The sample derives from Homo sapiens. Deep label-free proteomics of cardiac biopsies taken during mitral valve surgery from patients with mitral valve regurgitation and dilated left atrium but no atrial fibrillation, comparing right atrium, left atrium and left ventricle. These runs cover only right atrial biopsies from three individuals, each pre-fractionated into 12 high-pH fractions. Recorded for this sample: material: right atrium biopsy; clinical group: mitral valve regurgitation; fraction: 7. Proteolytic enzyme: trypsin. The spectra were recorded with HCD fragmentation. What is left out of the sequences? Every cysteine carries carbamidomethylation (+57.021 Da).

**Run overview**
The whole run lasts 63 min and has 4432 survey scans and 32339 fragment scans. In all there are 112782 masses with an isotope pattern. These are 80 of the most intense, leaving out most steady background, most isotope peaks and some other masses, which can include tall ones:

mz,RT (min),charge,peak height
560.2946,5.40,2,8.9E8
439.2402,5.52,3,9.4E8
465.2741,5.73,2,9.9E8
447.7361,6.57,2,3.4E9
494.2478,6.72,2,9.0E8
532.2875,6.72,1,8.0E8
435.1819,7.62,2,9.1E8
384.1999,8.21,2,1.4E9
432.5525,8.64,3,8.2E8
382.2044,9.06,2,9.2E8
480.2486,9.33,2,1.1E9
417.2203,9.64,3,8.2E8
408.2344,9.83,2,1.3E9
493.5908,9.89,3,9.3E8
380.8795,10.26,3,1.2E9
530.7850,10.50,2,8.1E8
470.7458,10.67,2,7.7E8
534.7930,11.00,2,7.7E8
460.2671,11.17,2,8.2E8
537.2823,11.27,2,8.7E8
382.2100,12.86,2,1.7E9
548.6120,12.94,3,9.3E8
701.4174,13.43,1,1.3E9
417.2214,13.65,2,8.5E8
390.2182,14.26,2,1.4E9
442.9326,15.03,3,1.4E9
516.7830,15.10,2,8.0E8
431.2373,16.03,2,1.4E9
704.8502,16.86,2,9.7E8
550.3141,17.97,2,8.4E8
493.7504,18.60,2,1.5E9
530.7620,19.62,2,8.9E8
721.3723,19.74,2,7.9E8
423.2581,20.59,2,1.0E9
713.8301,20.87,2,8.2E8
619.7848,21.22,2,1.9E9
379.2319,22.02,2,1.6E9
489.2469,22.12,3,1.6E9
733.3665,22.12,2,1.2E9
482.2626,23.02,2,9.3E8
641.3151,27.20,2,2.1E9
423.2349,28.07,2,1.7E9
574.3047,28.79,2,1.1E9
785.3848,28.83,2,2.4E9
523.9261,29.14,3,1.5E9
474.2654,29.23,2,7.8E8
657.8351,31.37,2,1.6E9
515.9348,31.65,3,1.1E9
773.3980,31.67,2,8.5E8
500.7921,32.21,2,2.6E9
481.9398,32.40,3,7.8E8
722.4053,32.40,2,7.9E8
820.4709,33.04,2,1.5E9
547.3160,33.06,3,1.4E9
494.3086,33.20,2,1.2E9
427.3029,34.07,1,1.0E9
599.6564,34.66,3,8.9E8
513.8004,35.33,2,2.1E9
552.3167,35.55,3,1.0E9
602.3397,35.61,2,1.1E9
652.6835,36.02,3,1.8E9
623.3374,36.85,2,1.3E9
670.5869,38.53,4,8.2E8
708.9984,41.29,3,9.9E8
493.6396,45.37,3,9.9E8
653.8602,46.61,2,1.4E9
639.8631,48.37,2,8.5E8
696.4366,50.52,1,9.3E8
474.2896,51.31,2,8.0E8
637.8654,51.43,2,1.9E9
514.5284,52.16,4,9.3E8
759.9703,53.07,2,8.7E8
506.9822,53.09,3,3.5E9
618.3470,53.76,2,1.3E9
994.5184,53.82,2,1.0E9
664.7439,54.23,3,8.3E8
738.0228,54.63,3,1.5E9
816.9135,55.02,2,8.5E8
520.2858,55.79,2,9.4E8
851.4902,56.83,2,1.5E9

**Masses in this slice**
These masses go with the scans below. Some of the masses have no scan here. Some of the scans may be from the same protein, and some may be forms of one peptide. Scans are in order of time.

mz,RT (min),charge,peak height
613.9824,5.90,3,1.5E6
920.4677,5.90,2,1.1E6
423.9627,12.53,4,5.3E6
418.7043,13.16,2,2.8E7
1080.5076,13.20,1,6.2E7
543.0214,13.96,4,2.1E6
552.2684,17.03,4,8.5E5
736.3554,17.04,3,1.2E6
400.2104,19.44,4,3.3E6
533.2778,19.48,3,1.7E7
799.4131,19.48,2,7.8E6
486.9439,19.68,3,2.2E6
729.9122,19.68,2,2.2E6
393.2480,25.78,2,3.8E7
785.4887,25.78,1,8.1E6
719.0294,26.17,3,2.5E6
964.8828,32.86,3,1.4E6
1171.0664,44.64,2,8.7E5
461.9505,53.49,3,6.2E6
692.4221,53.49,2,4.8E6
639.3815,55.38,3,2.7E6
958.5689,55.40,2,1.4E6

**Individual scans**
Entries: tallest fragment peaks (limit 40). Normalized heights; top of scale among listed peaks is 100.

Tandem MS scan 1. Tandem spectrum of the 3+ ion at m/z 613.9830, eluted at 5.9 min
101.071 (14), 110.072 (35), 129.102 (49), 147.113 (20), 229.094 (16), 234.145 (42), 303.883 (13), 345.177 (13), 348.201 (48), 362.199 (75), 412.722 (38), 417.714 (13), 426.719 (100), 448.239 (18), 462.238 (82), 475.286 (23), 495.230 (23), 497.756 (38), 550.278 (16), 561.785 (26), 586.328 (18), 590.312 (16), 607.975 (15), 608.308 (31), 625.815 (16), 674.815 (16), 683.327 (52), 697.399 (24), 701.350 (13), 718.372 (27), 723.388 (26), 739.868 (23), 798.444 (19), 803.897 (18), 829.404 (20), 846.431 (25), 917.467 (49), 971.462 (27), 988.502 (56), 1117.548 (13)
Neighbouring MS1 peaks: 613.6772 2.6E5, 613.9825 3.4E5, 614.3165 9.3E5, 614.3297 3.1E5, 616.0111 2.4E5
Candidates, best first:
1) KRTAEHEAAQQDLQSK (99%)
Interpreted peaks:
101.071 14 imm. Q
110.072 35 imm. H
129.102 49 y1-H2O
147.113 20 y1
229.094 16 ?
234.145 42 y2
303.883 13 ?
345.177 13 y3-NH3
348.201 48 ?
362.199 75 y3
412.722 38 ?
417.714 13 b7-H2O^2+
426.719 100 b7^2+
448.239 18 ?
462.238 82 b8^2+
475.286 23 y4
495.230 23 ?
497.756 38 b9^2+
550.278 16 ?
561.785 26 b10^2+
586.328 18 b5
590.312 16 y5
607.975 15 precursor-H2O^3+
608.308 31 precursor-NH3^3+
625.815 16 b11^2+
674.815 16 b12-NH3^2+
683.327 52 b12^2+
697.399 24 ?
701.350 13 y6-NH3
718.372 27 y6
723.388 26 b6
739.868 23 b13^2+
798.444 19 ?
803.897 18 b14^2+
829.404 20 y7-NH3
846.431 25 y7
917.467 49 y8
971.462 27 ?
988.502 56 y9
1117.548 13 y10

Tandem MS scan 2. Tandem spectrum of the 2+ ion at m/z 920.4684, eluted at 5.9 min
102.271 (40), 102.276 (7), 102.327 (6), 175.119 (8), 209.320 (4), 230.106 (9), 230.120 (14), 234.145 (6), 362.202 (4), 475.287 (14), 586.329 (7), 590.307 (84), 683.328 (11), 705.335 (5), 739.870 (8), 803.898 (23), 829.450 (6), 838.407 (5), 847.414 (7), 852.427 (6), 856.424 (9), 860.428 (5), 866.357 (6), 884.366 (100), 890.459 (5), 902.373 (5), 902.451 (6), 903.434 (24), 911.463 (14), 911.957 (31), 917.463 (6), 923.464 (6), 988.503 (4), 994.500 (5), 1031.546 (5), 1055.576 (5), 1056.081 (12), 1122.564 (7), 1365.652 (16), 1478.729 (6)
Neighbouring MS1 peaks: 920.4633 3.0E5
Same neutral mass as scan 1, in a different charge state and at about the same time. Recurring here: that scan's b13^2+, b14^2+, y2, y3, y4, y5, y8 and y9.
Candidates, best first:
1) KRTAEHEAAQQDLQSK (99%)
Interpreted peaks:
102.271 40 ?
102.276 7 ?
102.327 6 ?
175.119 8 ?
209.320 4 ?
230.106 9 ?
230.120 14 ?
234.145 6 y2
362.202 4 y3
475.287 14 y4
586.329 7 b5
590.307 84 y5
683.328 11 b12^2+
705.335 5 ?
739.870 8 b13^2+
803.898 23 b14^2+
829.450 6 ?
838.407 5 b15-H2O^2+
847.414 7 b15^2+
852.427 6 b7
856.424 9 y15^2+
860.428 5 ?
866.357 6 ?
884.366 100 ?
890.459 5 ?
902.373 5 ?
902.451 6 ?
903.434 24 ?
911.463 14 precursor-H2O^2+
911.957 31 precursor-NH3^2+
917.463 6 y8
923.464 6 b8
988.503 4 y9
994.500 5 b9
1031.546 5 ?
1055.576 5 ?
1056.081 12 ?
1122.564 7 b10
1365.652 16 b12
1478.729 6 b13

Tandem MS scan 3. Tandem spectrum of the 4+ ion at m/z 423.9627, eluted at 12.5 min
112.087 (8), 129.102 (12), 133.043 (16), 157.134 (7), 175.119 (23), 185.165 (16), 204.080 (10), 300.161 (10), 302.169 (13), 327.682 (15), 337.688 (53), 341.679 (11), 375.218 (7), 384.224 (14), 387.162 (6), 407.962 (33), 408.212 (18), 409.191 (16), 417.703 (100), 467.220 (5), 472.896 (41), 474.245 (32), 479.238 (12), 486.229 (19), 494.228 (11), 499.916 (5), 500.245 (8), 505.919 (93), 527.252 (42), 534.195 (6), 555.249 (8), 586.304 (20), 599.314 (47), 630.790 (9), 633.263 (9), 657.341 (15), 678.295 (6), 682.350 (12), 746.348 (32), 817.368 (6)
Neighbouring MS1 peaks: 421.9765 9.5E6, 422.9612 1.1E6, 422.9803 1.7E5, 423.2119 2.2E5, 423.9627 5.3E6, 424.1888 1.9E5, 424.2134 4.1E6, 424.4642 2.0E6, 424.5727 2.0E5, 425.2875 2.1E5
Candidates, best first:
1) IVRDDM(+15.99)LCAGNTRR (99%)
Interpreted peaks:
112.087 8 imm. R-NH3
129.102 12 ?
133.043 16 imm. C(cam)
157.134 7 ?
175.119 23 y1
185.165 16 a2
204.080 10 ?
300.161 10 b5^2+
302.169 13 y5^2+
327.682 15 ?
337.688 53 y6^2+
341.679 11 ?
375.218 7 ?
384.224 14 ?
387.162 6 internal RDD
407.962 33 precursor-CH4SO^4+
408.212 18 precursor-CH4SO^4+ iso1
409.191 16 y7-NH3^2+
417.703 100 y7^2+
467.220 5 ?
472.896 41 ?
474.245 32 y8^2+
479.238 12 ?
486.229 19 internal VRDD
494.228 11 y12^3+
499.916 5 ?
500.245 8 ?
505.919 93 ?
527.252 42 y13^3+
534.195 6 internal RDDM(+15.99)
555.249 8 ?
586.304 20 y5-NH3
599.314 47 b5
630.790 9 ?
633.263 9 ?
657.341 15 y6-NH3
678.295 6 ?
682.350 12 b6-CH4SO
746.348 32 b6
817.368 6 y7-NH3

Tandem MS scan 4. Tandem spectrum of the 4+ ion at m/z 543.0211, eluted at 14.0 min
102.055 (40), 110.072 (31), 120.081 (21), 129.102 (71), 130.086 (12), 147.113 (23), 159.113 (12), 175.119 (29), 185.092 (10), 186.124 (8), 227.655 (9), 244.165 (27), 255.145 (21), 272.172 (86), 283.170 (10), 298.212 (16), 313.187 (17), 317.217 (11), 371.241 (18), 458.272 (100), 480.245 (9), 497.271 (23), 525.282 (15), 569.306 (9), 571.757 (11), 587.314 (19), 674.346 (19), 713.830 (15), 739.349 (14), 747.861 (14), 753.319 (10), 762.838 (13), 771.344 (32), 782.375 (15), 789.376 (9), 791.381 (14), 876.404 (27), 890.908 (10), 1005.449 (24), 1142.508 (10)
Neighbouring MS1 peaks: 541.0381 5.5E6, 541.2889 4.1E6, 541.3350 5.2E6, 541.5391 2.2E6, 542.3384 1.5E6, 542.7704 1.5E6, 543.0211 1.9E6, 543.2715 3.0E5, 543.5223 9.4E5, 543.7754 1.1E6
Candidates, best first:
1) KKEIQN(+0.98)GNLHESDSESVPR at M+1 (90%)
Interpreted peaks:
102.055 40 imm. E
110.072 31 imm. H
120.081 21 ?
129.102 71 b2^2+
130.086 12 ?
147.113 23 ?
159.113 12 ?
175.119 29 y1
185.092 10 ?
186.124 8 y3^2+
227.655 9 ?
244.165 27 ?
255.145 21 y2-NH3
272.172 86 y2
283.170 10 ?
298.212 16 ?
313.187 17 ?
317.217 11 ?
371.241 18 y3
458.272 100 y4
480.245 9 ?
497.271 23 ?
525.282 15 ?
569.306 9 y5-H2O
571.757 11 y10^2+
587.314 19 y5
674.346 19 y6
713.830 15 y13^2+
739.349 14 b13-NH3^2+
747.861 14 b13^2+
753.319 10 ?
762.838 13 y14-NH3^2+
771.344 32 y14^2+
782.375 15 b14-H2O^2+
789.376 9 y7
791.381 14 b14^2+
876.404 27 y8
890.908 10 b16-NH3^2+
1005.449 24 y9
1142.508 10 y10

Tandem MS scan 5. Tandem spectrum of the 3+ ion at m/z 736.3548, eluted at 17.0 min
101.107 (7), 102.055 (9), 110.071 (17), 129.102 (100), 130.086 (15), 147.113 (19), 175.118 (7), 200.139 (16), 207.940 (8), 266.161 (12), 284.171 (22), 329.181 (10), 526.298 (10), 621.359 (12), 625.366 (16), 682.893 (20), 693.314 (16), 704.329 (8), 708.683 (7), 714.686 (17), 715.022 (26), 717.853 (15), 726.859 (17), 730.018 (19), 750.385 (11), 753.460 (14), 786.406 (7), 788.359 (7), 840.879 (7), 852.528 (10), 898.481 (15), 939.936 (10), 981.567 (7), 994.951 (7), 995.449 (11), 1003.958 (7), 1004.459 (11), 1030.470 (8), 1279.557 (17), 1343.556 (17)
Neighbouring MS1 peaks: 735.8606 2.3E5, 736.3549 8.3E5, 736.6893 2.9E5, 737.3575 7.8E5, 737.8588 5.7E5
Candidates, best first:
1) AKECM(+15.99)AGTSGSEEVKVLEHK at M+1 (99%)
Interpreted peaks:
101.107 7 imm. K
102.055 9 imm. E
110.071 17 imm. H
129.102 100 y1-H2O
130.086 15 y1-NH3
147.113 19 y1
175.118 7 ?
200.139 16 b2
207.940 8 ?
266.161 12 y2-H2O
284.171 22 y2
329.181 10 b3
526.298 10 y4
621.359 12 ?
625.366 16 y5
682.893 20 ?
693.314 16 ?
704.329 8 ?
708.683 7 ?
714.686 17 precursor-CH4SO^3+
715.022 26 precursor-CH4SO^3+ iso1
717.853 15 ?
726.859 17 ?
730.018 19 precursor-H2O^3+
750.385 11 y14^2+
753.460 14 y6
786.406 7 ?
788.359 7 ?
840.879 7 b16^2+
852.528 10 y7
898.481 15 ?
939.936 10 ?
981.567 7 y8
994.951 7 y18-H2O^2+
995.449 11 y18-NH3^2+
1003.958 7 y18^2+
1004.459 11 y18^2+ iso1
1030.470 8 b19^2+
1279.557 17 ?
1343.556 17 ?

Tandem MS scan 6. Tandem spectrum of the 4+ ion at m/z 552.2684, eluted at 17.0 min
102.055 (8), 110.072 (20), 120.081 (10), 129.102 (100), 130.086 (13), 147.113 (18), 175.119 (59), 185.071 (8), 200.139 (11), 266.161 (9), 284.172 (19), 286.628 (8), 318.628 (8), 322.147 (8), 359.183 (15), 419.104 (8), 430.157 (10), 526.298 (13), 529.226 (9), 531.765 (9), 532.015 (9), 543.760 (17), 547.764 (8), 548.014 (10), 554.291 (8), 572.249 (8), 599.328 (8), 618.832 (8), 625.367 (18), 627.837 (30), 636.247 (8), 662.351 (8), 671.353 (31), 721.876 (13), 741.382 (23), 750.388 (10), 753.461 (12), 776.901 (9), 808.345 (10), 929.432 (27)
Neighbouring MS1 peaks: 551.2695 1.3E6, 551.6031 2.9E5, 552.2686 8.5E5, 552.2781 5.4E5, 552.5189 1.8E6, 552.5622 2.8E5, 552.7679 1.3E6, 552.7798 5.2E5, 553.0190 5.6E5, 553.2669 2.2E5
Candidates, best first:
1) AKECM(+15.99)AGTSGSEEVKVLEHK (99%)
Interpreted peaks:
102.055 8 imm. E
110.072 20 imm. H
120.081 10 ?
129.102 100 y1-H2O
130.086 13 y1-NH3
147.113 18 y1
175.119 59 ?
185.071 8 ?
200.139 11 b2
266.161 9 y2-H2O
284.172 19 y2
286.628 8 ?
318.628 8 b5^2+
322.147 8 ?
359.183 15 ?
419.104 8 ?
430.157 10 ?
526.298 13 y4
529.226 9 ?
531.765 9 ?
532.015 9 ?
543.760 17 ?
547.764 8 precursor-H2O^4+
548.014 10 precursor-NH3^4+
554.291 8 ?
572.249 8 b5-CH4SO
599.328 8 y10^2+
618.832 8 y11-H2O^2+
625.367 18 y5
627.837 30 y11^2+
636.247 8 b5
662.351 8 y12-H2O^2+
671.353 31 y12^2+
721.876 13 y13^2+
741.382 23 y14-H2O^2+
750.388 10 y14^2+
753.461 12 y6
776.901 9 y15-H2O^2+
808.345 10 ?
929.432 27 ?

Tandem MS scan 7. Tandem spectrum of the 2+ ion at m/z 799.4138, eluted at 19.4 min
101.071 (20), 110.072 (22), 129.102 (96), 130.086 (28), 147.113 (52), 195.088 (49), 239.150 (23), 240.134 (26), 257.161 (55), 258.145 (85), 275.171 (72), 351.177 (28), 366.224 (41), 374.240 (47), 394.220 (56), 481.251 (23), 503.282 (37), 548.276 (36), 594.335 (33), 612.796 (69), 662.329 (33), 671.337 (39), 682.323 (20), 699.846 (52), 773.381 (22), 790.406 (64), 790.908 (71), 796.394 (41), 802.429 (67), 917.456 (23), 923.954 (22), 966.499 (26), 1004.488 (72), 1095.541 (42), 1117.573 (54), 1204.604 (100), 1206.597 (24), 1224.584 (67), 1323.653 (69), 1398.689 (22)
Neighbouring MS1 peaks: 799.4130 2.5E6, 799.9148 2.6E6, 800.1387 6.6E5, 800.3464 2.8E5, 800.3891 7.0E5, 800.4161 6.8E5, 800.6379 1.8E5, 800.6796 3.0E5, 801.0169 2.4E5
Candidates, best first:
1) AKGHSLSDGLEEVQK (99%)
Interpreted peaks:
101.071 20 imm. Q
110.072 22 imm. H
129.102 96 y1-H2O
130.086 28 y1-NH3
147.113 52 y1
195.088 49 internal GH
239.150 23 b3-H2O
240.134 26 b3-NH3
257.161 55 b3
258.145 85 y2-NH3
275.171 72 y2
351.177 28 ?
366.224 41 a4
374.240 47 y3
394.220 56 b4
481.251 23 b5
503.282 37 y4
548.276 36 b11^2+
594.335 33 b6
612.796 69 b12^2+
662.329 33 b13^2+
671.337 39 y12^2+
682.323 20 ?
699.846 52 y13^2+
773.381 22 ?
790.406 64 precursor-H2O^2+
790.908 71 precursor-H2O^2+ iso1
796.394 41 b8
802.429 67 y7
917.456 23 y8
923.954 22 ?
966.499 26 b10
1004.488 72 y9
1095.541 42 b11
1117.573 54 y10
1204.604 100 y11
1206.597 24 ?
1224.584 67 b12
1323.653 69 b13
1398.689 22 y13

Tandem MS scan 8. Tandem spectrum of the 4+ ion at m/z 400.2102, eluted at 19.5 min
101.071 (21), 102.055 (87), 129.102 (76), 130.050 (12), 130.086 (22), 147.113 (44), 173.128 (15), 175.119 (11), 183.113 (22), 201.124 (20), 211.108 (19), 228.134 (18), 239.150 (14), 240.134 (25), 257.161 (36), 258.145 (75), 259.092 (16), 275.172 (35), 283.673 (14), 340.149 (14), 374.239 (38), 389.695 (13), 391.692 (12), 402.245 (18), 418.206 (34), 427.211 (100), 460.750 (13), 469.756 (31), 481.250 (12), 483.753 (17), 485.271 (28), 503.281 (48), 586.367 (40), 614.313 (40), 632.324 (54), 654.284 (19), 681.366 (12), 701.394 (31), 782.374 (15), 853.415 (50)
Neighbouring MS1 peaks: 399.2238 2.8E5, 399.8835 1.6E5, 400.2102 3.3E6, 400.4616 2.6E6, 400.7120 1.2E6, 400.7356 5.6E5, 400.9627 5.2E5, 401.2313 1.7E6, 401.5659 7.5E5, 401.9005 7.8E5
Same neutral mass as scan 7, in a different charge state and at about the same time. The peaks in common include scan 7's b3, b5, y1, y2, y3 and y4.
Candidates, best first:
1) AKGHSLSDGLEEVQK (99%)
Interpreted peaks:
101.071 21 imm. Q
102.055 87 imm. E
129.102 76 y1-H2O
130.050 12 ?
130.086 22 y1-NH3
147.113 44 y1
173.128 15 internal SL-CO
175.119 11 ?
183.113 22 b2-NH3
201.124 20 internal SL
211.108 19 ?
228.134 18 internal VQ
239.150 14 b3-H2O
240.134 25 b3-NH3
257.161 36 b3
258.145 75 y2-NH3
259.092 16 internal EE
275.172 35 y2
283.673 14 ?
340.149 14 ?
374.239 38 y3
389.695 13 b8-H2O^2+
391.692 12 ?
402.245 18 ?
418.206 34 b9-H2O^2+
427.211 100 b9^2+
460.750 13 ?
469.756 31 ?
481.250 12 b5
483.753 17 b10^2+
485.271 28 y4-H2O
503.281 48 y4
586.367 40 ?
614.313 40 y5-H2O
632.324 54 y5
654.284 19 ?
681.366 12 b7
701.394 31 ?
782.374 15 ?
853.415 50 b9

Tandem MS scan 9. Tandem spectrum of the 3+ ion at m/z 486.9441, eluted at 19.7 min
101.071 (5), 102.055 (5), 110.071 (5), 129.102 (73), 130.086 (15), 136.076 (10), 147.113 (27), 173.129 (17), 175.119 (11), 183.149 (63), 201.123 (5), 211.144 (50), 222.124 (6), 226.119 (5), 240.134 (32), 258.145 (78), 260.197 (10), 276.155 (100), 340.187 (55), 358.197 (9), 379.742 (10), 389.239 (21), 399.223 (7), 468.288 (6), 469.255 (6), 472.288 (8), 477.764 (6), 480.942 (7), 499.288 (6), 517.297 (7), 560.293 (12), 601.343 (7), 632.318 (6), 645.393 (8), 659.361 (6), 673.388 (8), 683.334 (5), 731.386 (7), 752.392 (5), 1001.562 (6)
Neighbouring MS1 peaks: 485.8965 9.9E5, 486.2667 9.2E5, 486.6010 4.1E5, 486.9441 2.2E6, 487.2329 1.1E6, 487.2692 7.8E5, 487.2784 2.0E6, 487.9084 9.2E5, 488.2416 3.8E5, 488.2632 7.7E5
Candidates, best first:
1) EKTVQDLKQEIK (99%)
Interpreted peaks:
101.071 5 imm. Q
102.055 5 a1
110.071 5 ?
129.102 73 y1-H2O
130.086 15 y1-NH3
136.076 10 ?
147.113 27 y1
173.129 17 ?
175.119 11 ?
183.149 63 ?
201.123 5 ?
211.144 50 ?
222.124 6 ?
226.119 5 ?
240.134 32 b2-H2O
258.145 78 b2
260.197 10 y2
276.155 100 ?
340.187 55 ?
358.197 9 ?
379.742 10 y6^2+
389.239 21 y3
399.223 7 ?
468.288 6 ?
469.255 6 ?
472.288 8 ?
477.764 6 ?
480.942 7 precursor-H2O^3+
499.288 6 y4-H2O
517.297 7 y4
560.293 12 ?
601.343 7 y10^2+
632.318 6 ?
645.393 8 y5
659.361 6 ?
673.388 8 ?
683.334 5 b6-H2O
731.386 7 ?
752.392 5 ?
1001.562 6 y8

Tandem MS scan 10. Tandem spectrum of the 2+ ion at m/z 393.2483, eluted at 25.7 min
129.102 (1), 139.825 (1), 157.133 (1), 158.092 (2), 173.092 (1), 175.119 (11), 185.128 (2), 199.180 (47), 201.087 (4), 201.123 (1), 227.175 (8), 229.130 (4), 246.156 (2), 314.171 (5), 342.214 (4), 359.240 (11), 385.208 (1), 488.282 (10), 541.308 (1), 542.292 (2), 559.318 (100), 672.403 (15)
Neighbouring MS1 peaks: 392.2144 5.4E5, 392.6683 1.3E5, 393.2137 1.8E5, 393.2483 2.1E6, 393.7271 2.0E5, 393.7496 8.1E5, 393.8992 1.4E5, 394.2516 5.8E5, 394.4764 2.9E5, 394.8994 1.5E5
Candidates, best first:
1) LIAELAR (90%)
Interpreted peaks:
129.102 1 ?
139.825 1 ?
157.133 1 internal IA-CO
158.092 2 y1-NH3
173.092 1 internal AE-CO
175.119 11 y1
185.128 2 internal IA
199.180 47 a2
201.087 4 internal AE
201.123 1 ?
227.175 8 b2
229.130 4 y2-NH3
246.156 2 y2
314.171 5 internal IAE
342.214 4 y3-NH3
359.240 11 y3
385.208 1 internal AELA
488.282 10 y4
541.308 1 y5-H2O
542.292 2 y5-NH3
559.318 100 y5
672.403 15 y6

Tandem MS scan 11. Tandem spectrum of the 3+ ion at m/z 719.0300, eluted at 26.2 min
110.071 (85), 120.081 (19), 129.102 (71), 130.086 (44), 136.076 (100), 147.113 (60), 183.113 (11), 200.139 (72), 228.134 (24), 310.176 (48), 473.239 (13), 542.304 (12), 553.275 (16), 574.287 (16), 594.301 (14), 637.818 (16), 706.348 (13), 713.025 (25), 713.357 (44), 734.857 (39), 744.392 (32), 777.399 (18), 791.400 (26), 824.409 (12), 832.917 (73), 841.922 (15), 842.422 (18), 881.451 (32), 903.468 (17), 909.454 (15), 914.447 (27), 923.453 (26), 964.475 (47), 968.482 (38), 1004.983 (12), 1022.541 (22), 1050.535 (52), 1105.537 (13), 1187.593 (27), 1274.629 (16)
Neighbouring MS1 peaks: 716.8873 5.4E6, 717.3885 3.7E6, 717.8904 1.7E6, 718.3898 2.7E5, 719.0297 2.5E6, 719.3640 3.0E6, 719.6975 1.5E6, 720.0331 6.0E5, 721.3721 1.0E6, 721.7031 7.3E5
Candidates, best first:
1) NLASRPYTFHSHGITYYK (99%)
Interpreted peaks:
110.071 85 imm. H
120.081 19 imm. F
129.102 71 y1-H2O
130.086 44 y1-NH3
136.076 100 imm. Y
147.113 60 y1
183.113 11 ?
200.139 72 a2
228.134 24 b2
310.176 48 y2
473.239 13 y3
542.304 12 b5
553.275 16 y9^2+
574.287 16 y4
594.301 14 b10^2+
637.818 16 b11^2+
706.348 13 b12^2+
713.025 25 precursor-H2O^3+
713.357 44 precursor-NH3^3+
734.857 39 b13^2+
744.392 32 y6
777.399 18 ?
791.400 26 b14^2+
824.409 12 ?
832.917 73 b15-H2O^2+
841.922 15 b15^2+
842.422 18 b15^2+ iso1
881.451 32 y7
903.468 17 b8
909.454 15 ?
914.447 27 b16-H2O^2+
923.453 26 b16^2+
964.475 47 y16^2+
968.482 38 y8
1004.983 12 b17^2+
1022.541 22 a9
1050.535 52 b9
1105.537 13 y9
1187.593 27 b10
1274.629 16 b11

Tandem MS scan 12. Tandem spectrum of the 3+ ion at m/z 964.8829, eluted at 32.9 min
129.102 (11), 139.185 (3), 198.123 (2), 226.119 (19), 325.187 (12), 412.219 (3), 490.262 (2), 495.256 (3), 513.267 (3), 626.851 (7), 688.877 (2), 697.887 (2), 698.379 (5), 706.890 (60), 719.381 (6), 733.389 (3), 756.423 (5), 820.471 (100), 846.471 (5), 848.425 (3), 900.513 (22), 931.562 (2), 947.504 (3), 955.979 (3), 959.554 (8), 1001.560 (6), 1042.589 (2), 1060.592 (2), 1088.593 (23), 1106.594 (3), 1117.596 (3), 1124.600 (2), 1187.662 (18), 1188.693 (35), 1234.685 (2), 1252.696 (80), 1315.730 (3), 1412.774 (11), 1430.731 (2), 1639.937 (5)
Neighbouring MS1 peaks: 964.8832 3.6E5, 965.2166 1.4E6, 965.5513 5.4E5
Candidates, best first: no confident match

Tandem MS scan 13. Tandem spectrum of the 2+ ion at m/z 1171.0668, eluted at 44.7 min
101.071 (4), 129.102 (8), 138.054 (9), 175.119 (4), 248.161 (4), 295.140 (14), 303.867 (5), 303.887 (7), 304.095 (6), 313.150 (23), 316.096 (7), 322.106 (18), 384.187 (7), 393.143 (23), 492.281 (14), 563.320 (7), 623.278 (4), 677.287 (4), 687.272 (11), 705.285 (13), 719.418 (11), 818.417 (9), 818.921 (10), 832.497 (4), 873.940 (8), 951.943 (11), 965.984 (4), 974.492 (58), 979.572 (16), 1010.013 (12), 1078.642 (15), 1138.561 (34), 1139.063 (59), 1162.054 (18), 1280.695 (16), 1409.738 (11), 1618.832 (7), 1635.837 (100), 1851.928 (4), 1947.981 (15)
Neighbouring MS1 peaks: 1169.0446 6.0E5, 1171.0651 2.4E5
Candidates, best first:
1) SSM(+15.99)APSQPEESDVFLRAPFTK at M+1 (99%)
Interpreted peaks:
101.071 4 imm. Q
129.102 8 y1-H2O
138.054 9 ?
175.119 4 ?
248.161 4 y2
295.140 14 internal PSQ-H2O
303.867 5 ?
303.887 7 ?
304.095 6 b3-H2O
313.150 23 internal PSQ
316.096 7 ?
322.106 18 b3
384.187 7 internal APSQ
393.143 23 b4
492.281 14 y4
563.320 7 y5
623.278 4 ?
677.287 4 a7
687.272 11 b7-H2O
705.285 13 b7
719.418 11 y6
818.417 9 y14^2+
818.921 10 y14^2+ iso1
832.497 4 y7
873.940 8 y15-NH3^2+
951.943 11 ?
965.984 4 y17-NH3^2+
974.492 58 y17^2+
979.572 16 y8
1010.013 12 y18^2+
1078.642 15 y9
1138.561 34 precursor-CH4SO^2+
1139.063 59 precursor-CH4SO^2+ iso1
1162.054 18 precursor-NH3^2+
1280.695 16 y11
1409.738 11 y12
1618.832 7 ?
1635.837 100 y14
1851.928 4 ?
1947.981 15 y17

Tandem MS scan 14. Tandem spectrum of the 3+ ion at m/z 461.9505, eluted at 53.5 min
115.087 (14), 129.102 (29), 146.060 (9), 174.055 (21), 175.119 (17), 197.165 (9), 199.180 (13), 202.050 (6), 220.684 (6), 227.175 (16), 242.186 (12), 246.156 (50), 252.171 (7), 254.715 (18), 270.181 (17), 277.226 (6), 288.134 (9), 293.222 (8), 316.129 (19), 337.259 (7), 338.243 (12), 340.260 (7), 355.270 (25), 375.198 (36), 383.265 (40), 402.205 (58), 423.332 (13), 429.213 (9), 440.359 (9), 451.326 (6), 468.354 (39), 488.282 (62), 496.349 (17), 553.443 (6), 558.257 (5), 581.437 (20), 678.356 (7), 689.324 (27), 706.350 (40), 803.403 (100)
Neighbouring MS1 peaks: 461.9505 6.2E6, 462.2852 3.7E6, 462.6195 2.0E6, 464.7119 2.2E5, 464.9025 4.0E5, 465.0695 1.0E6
Candidates, best first:
1) LKLLLPW(+31.99)LEAR (90%)
Interpreted peaks:
115.087 14 ?
129.102 29 ?
146.060 9 ?
174.055 21 ?
175.119 17 y1
197.165 9 ?
199.180 13 internal LL-CO
202.050 6 ?
220.684 6 ?
227.175 16 internal LL
242.186 12 b2
246.156 50 y2
252.171 7 ?
254.715 18 ?
270.181 17 ?
277.226 6 ?
288.134 9 internal PW(+31.99)-CO
293.222 8 ?
316.129 19 internal PW(+31.99)
337.259 7 b3-H2O
338.243 12 b3-NH3
340.260 7 internal LLL
355.270 25 b3
375.198 36 y3
383.265 40 ?
402.205 58 y6^2+
423.332 13 ?
429.213 9 internal LPW(+31.99)
440.359 9 a4
451.326 6 b4-NH3
468.354 39 b4
488.282 62 y4
496.349 17 ?
553.443 6 a5
558.257 5 internal PW(+31.99)LE
581.437 20 b5
678.356 7 ?
689.324 27 y5-NH3
706.350 40 y5
803.403 100 y6

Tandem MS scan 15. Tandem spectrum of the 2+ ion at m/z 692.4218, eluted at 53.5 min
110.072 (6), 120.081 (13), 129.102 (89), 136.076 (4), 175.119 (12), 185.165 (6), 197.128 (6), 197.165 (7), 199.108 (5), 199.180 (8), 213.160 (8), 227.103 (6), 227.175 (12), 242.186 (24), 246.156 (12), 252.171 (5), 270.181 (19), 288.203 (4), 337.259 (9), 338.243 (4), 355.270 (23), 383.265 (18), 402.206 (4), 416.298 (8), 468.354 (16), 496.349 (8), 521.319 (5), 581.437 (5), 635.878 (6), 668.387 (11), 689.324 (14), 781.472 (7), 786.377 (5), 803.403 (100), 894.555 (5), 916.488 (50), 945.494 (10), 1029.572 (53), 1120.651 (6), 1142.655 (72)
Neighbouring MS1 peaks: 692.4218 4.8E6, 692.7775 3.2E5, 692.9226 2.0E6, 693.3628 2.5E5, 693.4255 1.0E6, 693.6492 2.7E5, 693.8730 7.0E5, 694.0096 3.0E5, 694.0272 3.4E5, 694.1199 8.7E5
Same neutral mass as scan 14, in a different charge state and at about the same time. Recurring here: scan 14's b2, b3, b4, b5, y1, y2, y6 and y6^2+.
Candidates, best first:
1) LKLLLPW(+31.99)LEAR (85%)
Interpreted peaks:
110.072 6 ?
120.081 13 ?
129.102 89 ?
136.076 4 ?
175.119 12 y1
185.165 6 ?
197.128 6 ?
197.165 7 ?
199.108 5 ?
199.180 8 internal LL-CO
213.160 8 ?
227.103 6 ?
227.175 12 internal LL
242.186 24 b2
246.156 12 y2
252.171 5 ?
270.181 19 ?
288.203 4 ?
337.259 9 b3-H2O
338.243 4 b3-NH3
355.270 23 b3
383.265 18 ?
402.206 4 y6^2+
416.298 8 ?
468.354 16 b4
496.349 8 ?
521.319 5 ?
581.437 5 b5
635.878 6 y10^2+
668.387 11 ?
689.324 14 y5-NH3
781.472 7 ?
786.377 5 y6-NH3
803.403 100 y6
894.555 5 ?
916.488 50 y7
945.494 10 ?
1029.572 53 y8
1120.651 6 ?
1142.655 72 y9

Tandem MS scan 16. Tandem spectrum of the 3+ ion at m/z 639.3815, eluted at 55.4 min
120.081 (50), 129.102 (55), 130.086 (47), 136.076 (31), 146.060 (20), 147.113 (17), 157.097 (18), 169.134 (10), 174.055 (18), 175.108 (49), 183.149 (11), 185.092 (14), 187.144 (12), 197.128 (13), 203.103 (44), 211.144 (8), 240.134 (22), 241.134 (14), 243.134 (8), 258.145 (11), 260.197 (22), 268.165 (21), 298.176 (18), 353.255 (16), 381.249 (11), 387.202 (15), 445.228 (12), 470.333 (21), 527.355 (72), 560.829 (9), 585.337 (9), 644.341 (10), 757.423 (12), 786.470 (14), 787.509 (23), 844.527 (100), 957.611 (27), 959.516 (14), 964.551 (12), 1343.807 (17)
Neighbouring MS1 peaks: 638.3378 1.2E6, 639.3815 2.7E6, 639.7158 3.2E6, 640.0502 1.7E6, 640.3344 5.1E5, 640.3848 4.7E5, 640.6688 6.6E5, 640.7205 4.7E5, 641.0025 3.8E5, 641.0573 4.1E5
Candidates, best first:
1) TTIEKPVW(+3.99)LGFLGPIIK (85%)
Interpreted peaks:
120.081 50 imm. F
129.102 55 y1-H2O
130.086 47 y1-NH3
136.076 31 ?
146.060 20 ?
147.113 17 y1
157.097 18 ?
169.134 10 internal PV-CO
174.055 18 ?
175.108 49 a2
183.149 11 internal PI-CO
185.092 14 b2-H2O
187.144 12 y3^2+
197.128 13 internal PV
203.103 44 b2
211.144 8 internal PI
240.134 22 internal EK-H2O
241.134 14 ?
243.134 8 internal IE
258.145 11 internal EK
260.197 22 y2
268.165 21 internal LGP
298.176 18 b3-H2O
353.255 16 ?
381.249 11 internal LGPI
387.202 15 internal PVW(+3.99)
445.228 12 b4
470.333 21 y4
527.355 72 y5
560.829 9 ?
585.337 9 ?
644.341 10 ?
757.423 12 ?
786.470 14 ?
787.509 23 y7
844.527 100 y8
957.611 27 y9
959.516 14 b8
964.551 12 ?
1343.807 17 y12

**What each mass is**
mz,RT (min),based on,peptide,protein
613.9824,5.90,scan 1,KRTAEHEAAQQDLQSK,KTN1
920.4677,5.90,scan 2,KRTAEHEAAQQDLQSK,KTN1
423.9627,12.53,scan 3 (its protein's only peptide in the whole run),IVRDDM(+15.99)LCAGNTRR,TPSB2 (or a close relative) (rests on one peptide)
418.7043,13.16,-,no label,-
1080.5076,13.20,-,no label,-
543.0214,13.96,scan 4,KKEIQN(+0.98)GNLHESDSESVPR at M+1,KTN1
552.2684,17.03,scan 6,AKECM(+15.99)AGTSGSEEVKVLEHK,KTN1
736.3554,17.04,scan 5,AKECM(+15.99)AGTSGSEEVKVLEHK at M+1,KTN1
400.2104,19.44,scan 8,AKGHSLSDGLEEVQK,MTX2
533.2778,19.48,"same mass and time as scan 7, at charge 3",AKGHSLSDGLEEVQK,MTX2
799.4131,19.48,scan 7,AKGHSLSDGLEEVQK,MTX2
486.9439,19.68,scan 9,EKTVQDLKQEIK,KTN1
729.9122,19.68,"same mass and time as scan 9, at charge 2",EKTVQDLKQEIK,KTN1
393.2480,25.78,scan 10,LIAELAR,MRPS34 (or a close relative)
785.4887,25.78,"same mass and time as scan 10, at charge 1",LIAELAR,MRPS34 (or a close relative)
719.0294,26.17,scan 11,NLASRPYTFHSHGITYYK,CP
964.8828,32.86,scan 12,no label,-
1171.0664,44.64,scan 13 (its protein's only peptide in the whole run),SSM(+15.99)APSQPEESDVFLRAPFTK at M+1,Uncharacterized protein FLJ45252 (Q6ZSR9) (rests on one peptide)
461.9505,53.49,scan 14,LKLLLPW(+31.99)LEAR,CLTC
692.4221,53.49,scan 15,LKLLLPW(+31.99)LEAR,CLTC
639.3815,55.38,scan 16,TTIEKPVW(+3.99)LGFLGPIIK,CP
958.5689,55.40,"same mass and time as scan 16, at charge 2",TTIEKPVW(+3.99)LGFLGPIIK,CP

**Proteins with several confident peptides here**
- Scans 1, 2, 4, 5, 6 and 9: 4 peptides of Kinectin (KTN1, Q86UP2). These scans cover residues 64-82, 506-521, 828-839 and 1102-1121 of its 1357 residues.
- Scans 11 and 16: 2 peptides of Ceruloplasmin (CP, P00450). These scans cover residues 82-98 and 111-128 of its 1065 residues.